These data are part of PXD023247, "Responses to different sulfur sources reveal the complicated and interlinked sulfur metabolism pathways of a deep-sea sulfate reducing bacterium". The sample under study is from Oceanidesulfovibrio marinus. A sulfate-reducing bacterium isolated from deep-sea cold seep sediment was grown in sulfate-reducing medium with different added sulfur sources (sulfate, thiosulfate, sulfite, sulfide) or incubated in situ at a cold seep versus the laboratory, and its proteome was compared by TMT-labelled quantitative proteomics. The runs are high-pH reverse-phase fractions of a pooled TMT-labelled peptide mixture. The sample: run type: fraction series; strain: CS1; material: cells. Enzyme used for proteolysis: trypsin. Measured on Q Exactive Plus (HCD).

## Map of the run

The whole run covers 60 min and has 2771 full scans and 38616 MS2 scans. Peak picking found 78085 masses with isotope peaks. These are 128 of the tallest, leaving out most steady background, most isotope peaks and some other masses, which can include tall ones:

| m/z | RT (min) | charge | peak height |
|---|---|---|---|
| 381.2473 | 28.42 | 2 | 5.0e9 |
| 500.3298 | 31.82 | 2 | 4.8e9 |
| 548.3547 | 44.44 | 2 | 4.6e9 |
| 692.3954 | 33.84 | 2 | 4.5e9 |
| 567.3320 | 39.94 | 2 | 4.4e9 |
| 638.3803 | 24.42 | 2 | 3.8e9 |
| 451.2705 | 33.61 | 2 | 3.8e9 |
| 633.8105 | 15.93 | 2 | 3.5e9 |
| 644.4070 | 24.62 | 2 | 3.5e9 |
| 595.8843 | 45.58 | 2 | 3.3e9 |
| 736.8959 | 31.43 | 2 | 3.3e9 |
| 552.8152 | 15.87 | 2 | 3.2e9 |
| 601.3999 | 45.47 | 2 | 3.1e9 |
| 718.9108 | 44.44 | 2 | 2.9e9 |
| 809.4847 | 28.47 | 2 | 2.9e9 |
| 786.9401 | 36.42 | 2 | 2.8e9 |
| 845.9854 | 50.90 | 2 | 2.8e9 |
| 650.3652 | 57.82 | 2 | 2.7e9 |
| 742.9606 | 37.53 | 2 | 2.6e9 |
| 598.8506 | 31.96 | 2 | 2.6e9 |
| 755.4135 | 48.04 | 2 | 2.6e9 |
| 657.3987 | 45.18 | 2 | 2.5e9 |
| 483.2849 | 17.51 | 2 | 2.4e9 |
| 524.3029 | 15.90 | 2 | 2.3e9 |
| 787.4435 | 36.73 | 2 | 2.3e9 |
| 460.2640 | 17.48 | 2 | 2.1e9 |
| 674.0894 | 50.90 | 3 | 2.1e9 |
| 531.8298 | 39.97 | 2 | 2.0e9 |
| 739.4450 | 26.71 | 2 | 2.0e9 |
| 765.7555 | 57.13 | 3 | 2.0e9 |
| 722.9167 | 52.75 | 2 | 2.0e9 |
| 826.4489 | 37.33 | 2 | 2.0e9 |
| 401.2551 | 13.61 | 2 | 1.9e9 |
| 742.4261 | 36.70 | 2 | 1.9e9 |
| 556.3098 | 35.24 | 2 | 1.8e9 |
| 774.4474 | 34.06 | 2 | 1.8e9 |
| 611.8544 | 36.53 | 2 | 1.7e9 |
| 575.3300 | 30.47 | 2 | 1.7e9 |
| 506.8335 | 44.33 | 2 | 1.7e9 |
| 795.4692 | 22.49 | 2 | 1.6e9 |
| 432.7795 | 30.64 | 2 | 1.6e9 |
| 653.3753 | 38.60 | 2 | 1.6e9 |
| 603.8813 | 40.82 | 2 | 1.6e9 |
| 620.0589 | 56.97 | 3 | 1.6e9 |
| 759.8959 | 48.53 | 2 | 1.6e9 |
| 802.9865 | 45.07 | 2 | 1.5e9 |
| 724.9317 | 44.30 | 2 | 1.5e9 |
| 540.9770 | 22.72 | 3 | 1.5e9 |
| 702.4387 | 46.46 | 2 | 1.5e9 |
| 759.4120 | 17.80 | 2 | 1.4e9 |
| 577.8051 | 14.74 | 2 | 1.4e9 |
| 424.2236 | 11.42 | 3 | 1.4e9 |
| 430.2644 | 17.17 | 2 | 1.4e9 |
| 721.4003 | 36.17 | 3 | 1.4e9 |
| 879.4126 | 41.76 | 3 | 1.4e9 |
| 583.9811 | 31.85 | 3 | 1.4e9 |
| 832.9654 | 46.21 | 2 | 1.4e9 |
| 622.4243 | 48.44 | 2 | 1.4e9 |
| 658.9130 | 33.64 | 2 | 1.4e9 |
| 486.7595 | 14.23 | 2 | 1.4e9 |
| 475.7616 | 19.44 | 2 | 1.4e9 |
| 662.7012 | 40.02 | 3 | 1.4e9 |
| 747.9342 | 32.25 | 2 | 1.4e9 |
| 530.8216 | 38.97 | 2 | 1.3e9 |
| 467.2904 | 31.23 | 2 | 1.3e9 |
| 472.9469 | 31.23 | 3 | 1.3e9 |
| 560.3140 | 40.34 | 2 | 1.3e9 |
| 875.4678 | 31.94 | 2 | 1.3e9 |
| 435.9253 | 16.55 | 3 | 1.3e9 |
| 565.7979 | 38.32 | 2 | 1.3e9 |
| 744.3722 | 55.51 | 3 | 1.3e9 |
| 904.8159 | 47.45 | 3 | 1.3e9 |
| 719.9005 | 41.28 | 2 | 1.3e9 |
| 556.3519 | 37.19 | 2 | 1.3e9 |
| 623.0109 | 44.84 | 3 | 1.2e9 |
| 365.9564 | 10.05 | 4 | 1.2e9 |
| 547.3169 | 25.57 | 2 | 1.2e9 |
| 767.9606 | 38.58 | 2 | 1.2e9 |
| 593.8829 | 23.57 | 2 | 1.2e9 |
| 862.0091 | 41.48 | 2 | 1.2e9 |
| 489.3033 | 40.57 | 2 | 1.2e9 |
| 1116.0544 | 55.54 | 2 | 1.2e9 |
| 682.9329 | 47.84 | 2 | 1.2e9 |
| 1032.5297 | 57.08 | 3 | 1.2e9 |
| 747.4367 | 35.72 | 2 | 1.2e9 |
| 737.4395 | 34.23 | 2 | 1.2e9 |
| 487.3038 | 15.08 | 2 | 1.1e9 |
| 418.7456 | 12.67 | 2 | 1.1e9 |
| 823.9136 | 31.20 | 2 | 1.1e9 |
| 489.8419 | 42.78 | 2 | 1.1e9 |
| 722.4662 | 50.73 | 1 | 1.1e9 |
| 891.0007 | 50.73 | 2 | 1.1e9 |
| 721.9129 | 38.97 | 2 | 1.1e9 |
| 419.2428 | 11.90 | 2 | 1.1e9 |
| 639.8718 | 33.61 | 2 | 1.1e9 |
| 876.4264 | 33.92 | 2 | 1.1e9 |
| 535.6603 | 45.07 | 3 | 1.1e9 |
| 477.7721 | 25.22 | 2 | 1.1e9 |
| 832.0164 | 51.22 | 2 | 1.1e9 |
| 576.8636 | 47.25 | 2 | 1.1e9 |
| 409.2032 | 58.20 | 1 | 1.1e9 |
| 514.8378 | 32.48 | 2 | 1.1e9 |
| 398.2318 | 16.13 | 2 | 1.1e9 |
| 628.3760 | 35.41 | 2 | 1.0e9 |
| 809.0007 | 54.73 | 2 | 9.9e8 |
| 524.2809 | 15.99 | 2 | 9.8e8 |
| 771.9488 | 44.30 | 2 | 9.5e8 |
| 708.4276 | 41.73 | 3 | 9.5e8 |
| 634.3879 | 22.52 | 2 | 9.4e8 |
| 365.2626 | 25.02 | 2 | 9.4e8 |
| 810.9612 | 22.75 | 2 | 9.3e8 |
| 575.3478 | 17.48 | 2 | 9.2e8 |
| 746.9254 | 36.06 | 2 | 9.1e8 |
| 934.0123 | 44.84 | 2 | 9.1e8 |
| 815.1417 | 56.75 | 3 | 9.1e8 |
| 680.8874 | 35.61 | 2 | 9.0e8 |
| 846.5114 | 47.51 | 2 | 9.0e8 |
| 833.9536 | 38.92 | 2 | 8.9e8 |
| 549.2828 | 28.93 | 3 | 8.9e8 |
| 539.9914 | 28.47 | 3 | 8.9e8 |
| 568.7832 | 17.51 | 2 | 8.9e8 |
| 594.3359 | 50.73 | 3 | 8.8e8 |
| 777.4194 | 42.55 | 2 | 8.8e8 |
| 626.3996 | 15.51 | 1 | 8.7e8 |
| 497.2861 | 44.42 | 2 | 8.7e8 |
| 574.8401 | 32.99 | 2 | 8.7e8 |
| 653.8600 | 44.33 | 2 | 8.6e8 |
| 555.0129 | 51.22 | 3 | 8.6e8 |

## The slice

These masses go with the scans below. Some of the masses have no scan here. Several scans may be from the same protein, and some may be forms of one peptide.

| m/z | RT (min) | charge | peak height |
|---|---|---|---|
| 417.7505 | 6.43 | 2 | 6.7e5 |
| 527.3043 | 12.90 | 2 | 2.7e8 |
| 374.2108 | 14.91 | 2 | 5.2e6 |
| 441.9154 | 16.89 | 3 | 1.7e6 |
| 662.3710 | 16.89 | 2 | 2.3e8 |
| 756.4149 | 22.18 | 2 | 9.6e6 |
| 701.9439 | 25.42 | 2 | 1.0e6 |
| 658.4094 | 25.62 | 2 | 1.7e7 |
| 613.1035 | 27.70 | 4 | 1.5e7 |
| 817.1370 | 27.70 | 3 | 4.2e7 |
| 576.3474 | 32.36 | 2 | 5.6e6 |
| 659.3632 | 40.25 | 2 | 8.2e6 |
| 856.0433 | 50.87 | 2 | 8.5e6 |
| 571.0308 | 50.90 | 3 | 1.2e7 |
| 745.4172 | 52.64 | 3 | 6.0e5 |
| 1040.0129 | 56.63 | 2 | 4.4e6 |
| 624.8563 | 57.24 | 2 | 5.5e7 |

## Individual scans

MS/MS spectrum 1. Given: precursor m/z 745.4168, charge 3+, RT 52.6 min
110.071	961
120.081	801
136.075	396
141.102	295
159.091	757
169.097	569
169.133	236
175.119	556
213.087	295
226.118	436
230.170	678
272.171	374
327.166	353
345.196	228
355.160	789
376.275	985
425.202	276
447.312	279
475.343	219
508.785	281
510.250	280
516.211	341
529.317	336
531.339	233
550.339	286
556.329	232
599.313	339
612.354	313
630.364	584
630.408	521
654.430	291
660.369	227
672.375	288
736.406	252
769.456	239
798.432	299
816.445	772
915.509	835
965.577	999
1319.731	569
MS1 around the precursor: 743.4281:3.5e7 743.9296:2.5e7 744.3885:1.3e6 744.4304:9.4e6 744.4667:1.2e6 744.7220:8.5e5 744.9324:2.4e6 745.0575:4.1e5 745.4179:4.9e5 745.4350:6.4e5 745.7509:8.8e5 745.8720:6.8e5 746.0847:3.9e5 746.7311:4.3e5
Peak assignments: 159.091 (Imm-W), 175.119 (y1), 226.118 (int. PAG), 230.170 (cleaved tag), 272.171 (y2), 355.160 (int. PAGE), 529.317 (b3), 612.354 (b4-H2O), 630.364 (b4), 654.430 (y6), 660.369 (y13++), 769.456 (y7), 798.432 (b5-H2O), 816.445 (b5), 915.509 (b6), 965.577 (y9), 1319.731 (y13)
Best hit: (+229.16)-EAVTWVPAGEPVDAVLVPR (confidence 99%)

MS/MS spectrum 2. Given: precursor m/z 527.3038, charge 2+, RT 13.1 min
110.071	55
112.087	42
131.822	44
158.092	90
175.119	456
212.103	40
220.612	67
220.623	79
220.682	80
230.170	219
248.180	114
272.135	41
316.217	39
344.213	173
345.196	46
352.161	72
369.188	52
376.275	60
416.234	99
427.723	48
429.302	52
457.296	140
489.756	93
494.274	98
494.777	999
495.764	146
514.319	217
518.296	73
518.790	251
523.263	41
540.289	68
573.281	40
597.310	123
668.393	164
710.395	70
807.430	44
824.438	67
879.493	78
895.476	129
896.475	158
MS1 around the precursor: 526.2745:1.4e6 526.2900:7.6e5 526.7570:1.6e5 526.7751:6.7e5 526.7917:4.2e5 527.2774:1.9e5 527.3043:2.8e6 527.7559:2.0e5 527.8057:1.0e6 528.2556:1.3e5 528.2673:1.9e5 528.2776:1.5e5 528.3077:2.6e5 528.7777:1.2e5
Peak assignments: 112.087 (Imm-R-NH3), 158.092 (y1-NH3), 175.119 (y1), 212.103 (int. PN), 230.170 (cleaved tag), 272.135 (y2-NH3), 316.217 (a1), 344.213 (b1), 369.188 (y3-NH3), 429.302 (a2), 457.296 (b2), 514.319 (b3), 518.296 (parent-H2O++), 518.790 (parent-NH3++), 523.263 (y5-NH3), 540.289 (y5), 597.310 (y6), 668.393 (b5), 710.395 (y7), 879.493 (b7)
Best hit: (+229.16)-NLGPGPNR (confidence 99%)

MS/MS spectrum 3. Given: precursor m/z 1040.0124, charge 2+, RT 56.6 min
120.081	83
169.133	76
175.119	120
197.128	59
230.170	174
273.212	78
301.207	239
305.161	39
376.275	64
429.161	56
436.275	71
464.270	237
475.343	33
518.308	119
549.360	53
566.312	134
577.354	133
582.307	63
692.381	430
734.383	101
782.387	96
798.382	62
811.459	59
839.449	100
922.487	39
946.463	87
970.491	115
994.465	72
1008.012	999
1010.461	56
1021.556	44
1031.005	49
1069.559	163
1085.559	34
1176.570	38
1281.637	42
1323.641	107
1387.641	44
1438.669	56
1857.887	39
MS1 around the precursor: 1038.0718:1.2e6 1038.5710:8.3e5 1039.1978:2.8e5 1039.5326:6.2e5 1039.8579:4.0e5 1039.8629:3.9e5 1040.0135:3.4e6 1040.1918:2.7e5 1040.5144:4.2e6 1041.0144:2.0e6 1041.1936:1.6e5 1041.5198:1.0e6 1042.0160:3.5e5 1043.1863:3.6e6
Peak assignments: 120.081 (Imm-F), 169.133 (int. VP-CO), 175.119 (y1), 197.128 (int. VP), 230.170 (cleaved tag), 273.212 (a1), 301.207 (b1), 305.161 (y2-NH3), 429.161 (int. PDTD), 436.275 (a2), 464.270 (b2), 518.308 (y4-CH4SO), 549.360 (a3), 577.354 (b3), 582.307 (y4), 692.381 (b4), 734.383 (y6-CH4SO), 798.382 (y6), 811.459 (a5), 839.449 (b5), 946.463 (y8-CH4SO), 970.491 (b6), 1008.012 (parent-CH4SO++), 1010.461 (y8), 1031.005 (parent-H2O++), 1069.559 (b7), 1176.570 (y10-CH4SO), 1281.637 (b9), 1323.641 (y11-CH4SO), 1387.641 (y11), 1438.669 (y12-CH4SO)
Best hit: (+229.16)-AYIDFMVPDTDLM(+15.99)FR (confidence 99%)

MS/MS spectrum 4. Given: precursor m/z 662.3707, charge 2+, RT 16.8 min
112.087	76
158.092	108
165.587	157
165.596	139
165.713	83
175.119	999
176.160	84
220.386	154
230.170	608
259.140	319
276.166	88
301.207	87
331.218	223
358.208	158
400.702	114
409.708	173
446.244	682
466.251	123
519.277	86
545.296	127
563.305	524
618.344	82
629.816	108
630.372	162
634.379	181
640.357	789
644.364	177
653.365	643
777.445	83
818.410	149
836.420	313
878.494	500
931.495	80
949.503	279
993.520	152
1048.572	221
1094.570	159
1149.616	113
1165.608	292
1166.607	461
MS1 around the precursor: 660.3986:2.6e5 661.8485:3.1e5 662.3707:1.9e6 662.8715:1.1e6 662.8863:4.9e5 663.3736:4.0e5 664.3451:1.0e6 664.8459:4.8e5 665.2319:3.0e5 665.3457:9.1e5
Peak assignments: 112.087 (Imm-R-NH3), 158.092 (y1-NH3), 175.119 (y1), 230.170 (cleaved tag), 259.140 (y2-NH3), 276.166 (y2), 331.218 (b1), 358.208 (y3-NH3), 446.244 (b2), 653.365 (parent-H2O++), 777.445 (y7), 818.410 (b6-H2O), 836.420 (b6), 878.494 (y8), 931.495 (b7-H2O), 949.503 (b7), 993.520 (y9), 1048.572 (b8), 1149.616 (b9)
Best hit: (+229.16)-TDTTSTIVTR (confidence 99%)

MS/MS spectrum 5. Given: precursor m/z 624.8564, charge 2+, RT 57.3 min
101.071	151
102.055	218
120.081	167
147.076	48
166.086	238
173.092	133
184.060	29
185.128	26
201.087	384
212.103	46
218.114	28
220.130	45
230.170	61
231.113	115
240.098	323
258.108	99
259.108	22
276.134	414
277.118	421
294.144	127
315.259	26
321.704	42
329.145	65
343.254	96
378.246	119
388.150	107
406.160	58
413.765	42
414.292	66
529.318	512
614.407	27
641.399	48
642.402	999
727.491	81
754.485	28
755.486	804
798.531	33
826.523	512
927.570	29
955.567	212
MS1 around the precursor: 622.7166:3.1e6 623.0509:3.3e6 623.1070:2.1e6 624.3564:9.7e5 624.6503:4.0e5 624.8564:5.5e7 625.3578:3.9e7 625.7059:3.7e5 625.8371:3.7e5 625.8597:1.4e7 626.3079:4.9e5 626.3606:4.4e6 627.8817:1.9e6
Peak assignments: 101.071 (Imm-Q), 102.055 (Imm-E), 120.081 (Imm-F), 166.086 (y1), 173.092 (int. AE-CO), 185.128 (int. LA), 201.087 (int. AE), 230.170 (cleaved tag), 240.098 (int. EQ-H2O), 258.108 (int. EQ), 276.134 (y2-H2O), 277.118 (y2-NH3), 294.144 (y2), 315.259 (a1), 329.145 (int. AEQ), 343.254 (b1), 406.160 (y3-NH3), 414.292 (b2), 529.318 (b3), 614.407 (a4), 642.402 (b4), 727.491 (a5), 755.486 (b5), 798.531 (a6), 826.523 (b6), 927.570 (a7), 955.567 (b7)
Best hit: (+229.16)-LADLLAEQF (confidence 99%)

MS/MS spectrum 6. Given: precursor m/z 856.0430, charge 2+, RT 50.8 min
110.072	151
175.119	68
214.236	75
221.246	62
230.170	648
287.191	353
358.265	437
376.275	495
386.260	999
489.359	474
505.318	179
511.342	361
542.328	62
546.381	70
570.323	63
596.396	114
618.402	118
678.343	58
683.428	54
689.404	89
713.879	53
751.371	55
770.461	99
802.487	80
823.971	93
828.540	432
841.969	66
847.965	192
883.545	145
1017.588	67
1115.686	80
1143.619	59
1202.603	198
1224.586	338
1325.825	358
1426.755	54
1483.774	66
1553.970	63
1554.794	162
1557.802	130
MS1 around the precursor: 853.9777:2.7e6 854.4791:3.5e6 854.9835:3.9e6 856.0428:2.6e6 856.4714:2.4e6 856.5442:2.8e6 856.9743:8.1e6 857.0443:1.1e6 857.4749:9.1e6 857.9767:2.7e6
Peak assignments: 230.170 (cleaved tag), 287.191 (b1), 358.265 (a2), 376.275 (y1), 386.260 (b2), 505.318 (y2), 596.396 (b4), 618.402 (y3), 683.428 (b5), 770.461 (b6), 828.540 (y5), 883.545 (b7), 1115.686 (y8), 1325.825 (y10)
Best hit: (+229.16)-GVPISSLPIIEK(+229.16) (confidence 99%)

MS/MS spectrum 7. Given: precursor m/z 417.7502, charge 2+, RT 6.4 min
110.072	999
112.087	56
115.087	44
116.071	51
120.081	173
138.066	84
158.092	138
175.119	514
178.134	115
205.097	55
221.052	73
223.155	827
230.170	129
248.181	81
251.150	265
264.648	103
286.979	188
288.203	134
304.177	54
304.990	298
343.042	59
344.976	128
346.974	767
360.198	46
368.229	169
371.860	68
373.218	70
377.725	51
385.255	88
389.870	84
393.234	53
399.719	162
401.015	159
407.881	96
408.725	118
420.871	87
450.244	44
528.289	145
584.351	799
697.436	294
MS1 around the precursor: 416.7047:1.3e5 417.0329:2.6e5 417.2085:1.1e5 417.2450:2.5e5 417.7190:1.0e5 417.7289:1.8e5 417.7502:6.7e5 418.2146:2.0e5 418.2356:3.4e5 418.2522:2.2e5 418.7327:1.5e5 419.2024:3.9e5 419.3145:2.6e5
Peak assignments: 110.072 (Imm-H), 112.087 (Imm-R-NH3), 158.092 (y1-NH3), 175.119 (y1), 223.155 (a2), 251.150 (b2), 288.203 (y2), 304.177 (b3-H2O), 368.229 (y3-NH3), 385.255 (y3), 450.244 (b4), 584.351 (y5), 697.436 (y6)
Best hit: HIAQPIR (confidence 98%)

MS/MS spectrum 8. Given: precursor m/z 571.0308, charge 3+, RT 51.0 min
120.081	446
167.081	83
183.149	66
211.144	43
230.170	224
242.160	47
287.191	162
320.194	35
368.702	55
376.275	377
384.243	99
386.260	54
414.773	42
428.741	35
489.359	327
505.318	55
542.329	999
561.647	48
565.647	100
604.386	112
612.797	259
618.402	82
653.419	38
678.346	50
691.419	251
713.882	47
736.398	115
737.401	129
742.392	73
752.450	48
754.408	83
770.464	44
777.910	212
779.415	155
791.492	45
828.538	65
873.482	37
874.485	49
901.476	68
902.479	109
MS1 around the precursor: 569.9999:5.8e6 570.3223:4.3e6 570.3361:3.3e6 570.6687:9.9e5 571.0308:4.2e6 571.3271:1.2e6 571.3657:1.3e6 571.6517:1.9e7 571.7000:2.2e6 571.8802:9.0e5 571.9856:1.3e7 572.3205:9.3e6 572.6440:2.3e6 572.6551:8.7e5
The same neutral mass as scan 6, in a different charge state and at about the same time. The peaks in common include that scan's b1, b2, b6, y1, y2, y3 and y5.
Peak assignments: 230.170 (cleaved tag), 287.191 (b1), 376.275 (y1), 386.260 (b2), 414.773 (y5++), 505.318 (y2), 618.402 (y3), 752.450 (b6-H2O), 770.464 (b6), 828.538 (y5)
Best hit: (+229.16)-GVPISSLPIIEK(+229.16) (confidence 99%)

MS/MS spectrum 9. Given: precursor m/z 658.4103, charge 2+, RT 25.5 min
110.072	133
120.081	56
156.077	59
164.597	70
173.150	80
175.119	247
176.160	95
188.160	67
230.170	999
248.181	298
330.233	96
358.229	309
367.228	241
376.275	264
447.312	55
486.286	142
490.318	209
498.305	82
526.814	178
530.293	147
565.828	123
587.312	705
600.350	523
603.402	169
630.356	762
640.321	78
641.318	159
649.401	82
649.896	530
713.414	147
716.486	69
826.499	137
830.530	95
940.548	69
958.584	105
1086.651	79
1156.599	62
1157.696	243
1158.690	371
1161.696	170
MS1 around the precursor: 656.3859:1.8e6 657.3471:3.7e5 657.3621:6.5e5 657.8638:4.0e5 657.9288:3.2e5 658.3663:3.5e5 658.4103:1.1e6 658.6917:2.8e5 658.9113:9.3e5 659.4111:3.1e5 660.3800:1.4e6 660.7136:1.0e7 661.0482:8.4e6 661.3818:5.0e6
Peak assignments: 230.170 (cleaved tag), 330.233 (a1), 358.229 (b1), 376.275 (y1), 486.286 (b2), 490.318 (y2), 603.402 (y3), 649.401 (parent-H2O++), 649.896 (parent-NH3++), 713.414 (b4), 716.486 (y4), 826.499 (b5), 830.530 (y5), 940.548 (b6), 958.584 (y6)
Best hit: (+229.16)-QQNLLNK(+229.16) (confidence 99%)

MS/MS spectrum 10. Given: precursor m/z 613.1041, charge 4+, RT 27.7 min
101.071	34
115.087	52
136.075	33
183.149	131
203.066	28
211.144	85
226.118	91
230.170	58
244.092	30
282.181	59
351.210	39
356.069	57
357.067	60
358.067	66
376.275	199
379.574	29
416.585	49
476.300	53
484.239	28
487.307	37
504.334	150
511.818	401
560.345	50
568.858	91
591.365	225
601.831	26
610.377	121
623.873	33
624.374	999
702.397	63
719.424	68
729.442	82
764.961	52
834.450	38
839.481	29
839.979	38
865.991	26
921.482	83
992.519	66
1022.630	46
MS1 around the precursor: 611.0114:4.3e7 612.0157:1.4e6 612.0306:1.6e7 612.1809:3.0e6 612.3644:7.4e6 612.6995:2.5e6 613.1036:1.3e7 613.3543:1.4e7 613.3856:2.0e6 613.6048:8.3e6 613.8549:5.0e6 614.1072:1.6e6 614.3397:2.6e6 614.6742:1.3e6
Peak assignments: 101.071 (Imm-Q), 183.149 (int. PL-CO), 203.066 (int. SD), 211.144 (int. PL), 226.118 (int. PQ), 230.170 (cleaved tag), 244.092 (int. DQ), 282.181 (int. PLA), 351.210 (y4-H2O++), 376.275 (y1), 476.300 (b7++), 484.239 (int. PLASD), 487.307 (y2-NH3), 504.334 (y2), 511.818 (b8++), 560.345 (b9++), 591.365 (y3), 601.831 (y9++), 624.374 (b10++), 702.397 (y4-NH3), 719.424 (y4), 729.442 (b12++), 764.961 (b13++), 834.450 (y5), 865.991 (b15++), 921.482 (y6), 992.519 (y7), 1022.630 (b8)
Best hit: (+229.16)-LRPGQAVAPQPLASDQSQK(+229.16) (confidence 99%)

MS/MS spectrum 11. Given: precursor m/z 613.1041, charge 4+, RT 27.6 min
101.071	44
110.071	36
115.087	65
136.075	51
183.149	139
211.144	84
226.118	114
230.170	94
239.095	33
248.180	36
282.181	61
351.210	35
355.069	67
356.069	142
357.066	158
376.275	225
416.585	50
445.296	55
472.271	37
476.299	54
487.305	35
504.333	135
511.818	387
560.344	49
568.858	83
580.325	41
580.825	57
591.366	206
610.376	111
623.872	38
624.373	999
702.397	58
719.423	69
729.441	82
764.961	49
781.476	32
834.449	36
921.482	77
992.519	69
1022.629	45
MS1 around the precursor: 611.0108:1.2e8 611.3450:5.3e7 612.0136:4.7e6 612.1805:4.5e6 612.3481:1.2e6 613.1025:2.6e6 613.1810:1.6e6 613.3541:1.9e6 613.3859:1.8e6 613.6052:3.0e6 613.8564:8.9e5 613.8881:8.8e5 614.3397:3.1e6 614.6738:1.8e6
The same precursor as scan 10 and at about the same time. The peaks in common include scan 10's b13++, y1, y2, y3, y4, y5, y6 and y7.
Peak assignments: 101.071 (Imm-Q), 183.149 (int. PL-CO), 211.144 (int. PL), 226.118 (int. PQ), 230.170 (cleaved tag), 282.181 (int. PLA), 351.210 (y4-H2O++), 376.275 (y1), 476.299 (b7++), 487.305 (y2-NH3), 504.333 (y2), 511.818 (b8++), 560.344 (b9++), 591.366 (y3), 624.373 (b10++), 702.397 (y4-NH3), 719.423 (y4), 729.441 (b12++), 764.961 (b13++), 834.449 (y5), 921.482 (y6), 992.519 (y7), 1022.629 (b8)
Best hit: (+229.16)-LRPGQAVAPQPLASDQSQK(+229.16) (confidence 99%)

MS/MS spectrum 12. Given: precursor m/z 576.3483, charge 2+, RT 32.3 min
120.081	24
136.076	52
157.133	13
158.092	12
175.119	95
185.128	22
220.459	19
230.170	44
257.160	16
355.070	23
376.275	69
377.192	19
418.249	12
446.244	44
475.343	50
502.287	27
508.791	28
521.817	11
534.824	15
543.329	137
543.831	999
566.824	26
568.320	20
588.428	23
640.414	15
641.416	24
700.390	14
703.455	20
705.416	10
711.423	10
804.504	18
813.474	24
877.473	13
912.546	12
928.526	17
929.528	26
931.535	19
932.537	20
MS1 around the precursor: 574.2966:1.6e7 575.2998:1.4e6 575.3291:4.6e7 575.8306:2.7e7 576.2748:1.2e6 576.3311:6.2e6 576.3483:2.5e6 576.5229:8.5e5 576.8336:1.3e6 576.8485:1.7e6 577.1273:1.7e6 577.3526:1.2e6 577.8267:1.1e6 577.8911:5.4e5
Peak assignments: 136.076 (Imm-Y), 157.133 (a2), 185.128 (b2), 230.170 (cleaved tag), 376.275 (y1), 475.343 (y2), 588.428 (y3), 703.455 (y4), 804.504 (y5)
Best hit: IAYTDLVK(+229.16) (confidence 90%)

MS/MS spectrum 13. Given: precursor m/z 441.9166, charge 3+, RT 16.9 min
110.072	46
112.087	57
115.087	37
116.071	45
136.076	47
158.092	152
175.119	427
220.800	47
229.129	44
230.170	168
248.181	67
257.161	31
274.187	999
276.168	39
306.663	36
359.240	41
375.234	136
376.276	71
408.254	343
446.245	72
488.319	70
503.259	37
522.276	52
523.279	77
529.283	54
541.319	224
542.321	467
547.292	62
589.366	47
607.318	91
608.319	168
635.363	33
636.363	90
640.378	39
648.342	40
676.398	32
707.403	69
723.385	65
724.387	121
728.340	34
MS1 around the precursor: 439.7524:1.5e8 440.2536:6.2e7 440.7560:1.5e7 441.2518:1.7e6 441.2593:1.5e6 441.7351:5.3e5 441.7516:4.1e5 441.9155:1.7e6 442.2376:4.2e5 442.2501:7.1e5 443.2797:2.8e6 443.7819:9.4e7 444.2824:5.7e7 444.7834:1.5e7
The same neutral mass as scan 4, in a different charge state and at about the same time. Recurring here: scan 4's b2, y1 and y2.
Peak assignments: 112.087 (Imm-R-NH3), 158.092 (y1-NH3), 175.119 (y1), 230.170 (cleaved tag), 276.168 (y2), 375.234 (y3), 446.245 (b2), 488.319 (y4), 529.283 (b3-H2O), 547.292 (b3), 589.366 (y5), 648.342 (b4), 676.398 (y6)
Best hit: (+229.16)-TDTTSTIVTR (confidence 99%)

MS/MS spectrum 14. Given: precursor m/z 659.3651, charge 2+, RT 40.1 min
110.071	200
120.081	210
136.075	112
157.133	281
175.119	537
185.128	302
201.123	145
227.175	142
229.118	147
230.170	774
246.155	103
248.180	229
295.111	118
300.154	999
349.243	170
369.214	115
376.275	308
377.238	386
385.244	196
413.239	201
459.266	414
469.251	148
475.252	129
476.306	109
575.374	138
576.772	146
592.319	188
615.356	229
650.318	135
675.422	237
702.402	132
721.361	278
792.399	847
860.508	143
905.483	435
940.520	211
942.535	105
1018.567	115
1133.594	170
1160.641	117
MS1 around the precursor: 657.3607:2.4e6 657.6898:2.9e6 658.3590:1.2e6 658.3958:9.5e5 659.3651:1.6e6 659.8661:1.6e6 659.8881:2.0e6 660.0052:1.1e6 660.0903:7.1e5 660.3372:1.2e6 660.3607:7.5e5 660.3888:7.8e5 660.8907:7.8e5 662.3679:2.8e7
Peak assignments: 120.081 (Imm-F), 157.133 (a2), 175.119 (y1), 185.128 (b2), 201.123 (int. DL-CO), 227.175 (int. LL), 229.118 (int. DL), 246.155 (y2), 300.154 (b3), 385.244 (a4), 413.239 (b4), 592.319 (y5), 721.361 (y6), 792.399 (y7), 905.483 (y8), 1018.567 (y9), 1133.594 (y10)
Best hit: LADLLAEQFAAR (confidence 99%)

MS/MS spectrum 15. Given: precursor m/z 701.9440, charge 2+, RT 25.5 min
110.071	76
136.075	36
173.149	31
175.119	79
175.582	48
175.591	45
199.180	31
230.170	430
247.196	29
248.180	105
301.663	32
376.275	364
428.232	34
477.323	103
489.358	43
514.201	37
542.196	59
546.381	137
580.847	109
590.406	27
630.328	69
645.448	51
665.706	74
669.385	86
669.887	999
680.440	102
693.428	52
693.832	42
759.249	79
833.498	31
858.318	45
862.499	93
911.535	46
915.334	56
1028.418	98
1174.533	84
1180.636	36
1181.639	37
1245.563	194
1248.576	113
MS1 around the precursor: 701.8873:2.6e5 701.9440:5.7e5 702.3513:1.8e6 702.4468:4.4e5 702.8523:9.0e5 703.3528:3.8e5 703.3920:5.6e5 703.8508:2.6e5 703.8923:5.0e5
Peak assignments: none made
Best hit: no peptide assigned

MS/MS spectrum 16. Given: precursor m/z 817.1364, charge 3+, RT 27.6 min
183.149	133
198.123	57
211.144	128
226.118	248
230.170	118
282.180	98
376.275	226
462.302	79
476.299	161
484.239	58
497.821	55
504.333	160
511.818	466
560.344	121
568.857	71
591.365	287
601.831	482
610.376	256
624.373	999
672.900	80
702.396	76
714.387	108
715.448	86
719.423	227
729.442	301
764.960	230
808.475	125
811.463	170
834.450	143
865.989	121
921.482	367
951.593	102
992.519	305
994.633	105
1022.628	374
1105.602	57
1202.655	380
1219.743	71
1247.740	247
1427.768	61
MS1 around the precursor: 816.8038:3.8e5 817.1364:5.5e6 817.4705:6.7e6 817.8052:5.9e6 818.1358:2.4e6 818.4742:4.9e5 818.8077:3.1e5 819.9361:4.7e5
The same neutral mass as scan 10, at another charge and at about the same time. Recurring here: scan 10's y1, y2, y3, y4, y5, y6, y7 and y9++.
Peak assignments: 183.149 (int. PL-CO), 198.123 (int. PQ-CO), 211.144 (int. PL), 226.118 (int. PQ), 230.170 (cleaved tag), 282.180 (int. PLA), 376.275 (y1), 476.299 (b7++), 484.239 (int. PLASD), 504.333 (y2), 511.818 (b8++), 560.344 (b9++), 591.365 (y3), 601.831 (y9++), 624.373 (b10++), 672.900 (b11++), 702.396 (y4-NH3), 714.387 (y11++), 719.423 (y4), 729.442 (b12++), 764.960 (b13++), 808.475 (b14++), 811.463 (parent-NH3+++), 834.450 (y5), 865.989 (b15++), 921.482 (y6), 951.593 (b7), 992.519 (y7), 994.633 (a8), 1022.628 (b8), 1105.602 (y8), 1202.655 (y9), 1219.743 (a10), 1247.740 (b10), 1427.768 (y11)
Best hit: (+229.16)-LRPGQAVAPQPLASDQSQK(+229.16) (confidence 99%)

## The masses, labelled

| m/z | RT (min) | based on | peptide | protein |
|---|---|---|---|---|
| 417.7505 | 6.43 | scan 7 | HIAQPIR | gltX |
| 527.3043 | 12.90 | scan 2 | (+229.16)-NLGPGPNR | gltX |
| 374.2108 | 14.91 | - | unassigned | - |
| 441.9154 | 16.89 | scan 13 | (+229.16)-TDTTSTIVTR | gltX |
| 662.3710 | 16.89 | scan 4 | (+229.16)-TDTTSTIVTR | gltX |
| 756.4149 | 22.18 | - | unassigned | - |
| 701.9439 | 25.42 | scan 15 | unassigned | - |
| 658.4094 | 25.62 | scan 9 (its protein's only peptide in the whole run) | (+229.16)-QQNLLNK(+229.16) | DUF2802 domain-containing protein (A0A6P1ZFF8) (rests on one peptide) |
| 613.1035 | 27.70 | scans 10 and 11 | (+229.16)-LRPGQAVAPQPLASDQSQK(+229.16) | Efflux RND transporter periplasmic adaptor subunit (A0A6P1ZQ27) |
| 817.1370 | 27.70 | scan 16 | (+229.16)-LRPGQAVAPQPLASDQSQK(+229.16) | Efflux RND transporter periplasmic adaptor subunit (A0A6P1ZQ27) |
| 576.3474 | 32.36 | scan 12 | IAYTDLVK(+229.16) | gltX |
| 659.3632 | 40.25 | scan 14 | LADLLAEQFAAR | gltX |
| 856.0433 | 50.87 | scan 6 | (+229.16)-GVPISSLPIIEK(+229.16) | histidine kinase (A0ABX6NIA2) |
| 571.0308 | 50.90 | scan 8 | (+229.16)-GVPISSLPIIEK(+229.16) | histidine kinase (A0ABX6NIA2) |
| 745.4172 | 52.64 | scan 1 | (+229.16)-EAVTWVPAGEPVDAVLVPR | Efflux RND transporter periplasmic adaptor subunit (A0A6P1ZQ27) |
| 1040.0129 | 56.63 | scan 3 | (+229.16)-AYIDFMVPDTDLM(+15.99)FR | Outer membrane homotrimeric porin (A0A6P1ZL49) |
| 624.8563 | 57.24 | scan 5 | (+229.16)-LADLLAEQF | gltX |

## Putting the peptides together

- Scans 1, 10, 11 and 16: 2 peptides of Efflux RND transporter periplasmic adaptor subunit (DQK91_01460, A0A6P1ZQ27). These scans cover residues 284-302 and 358-376 of its 379 residues.
- Scans 2, 4, 5, 7, 12, 13 and 14: 6 peptides of Glutamate--tRNA ligase (gltX, A0ABX6NET2). These scans cover residues 2-11, 134-141, 153-160, 322-333 and 428-434 of its 468 residues.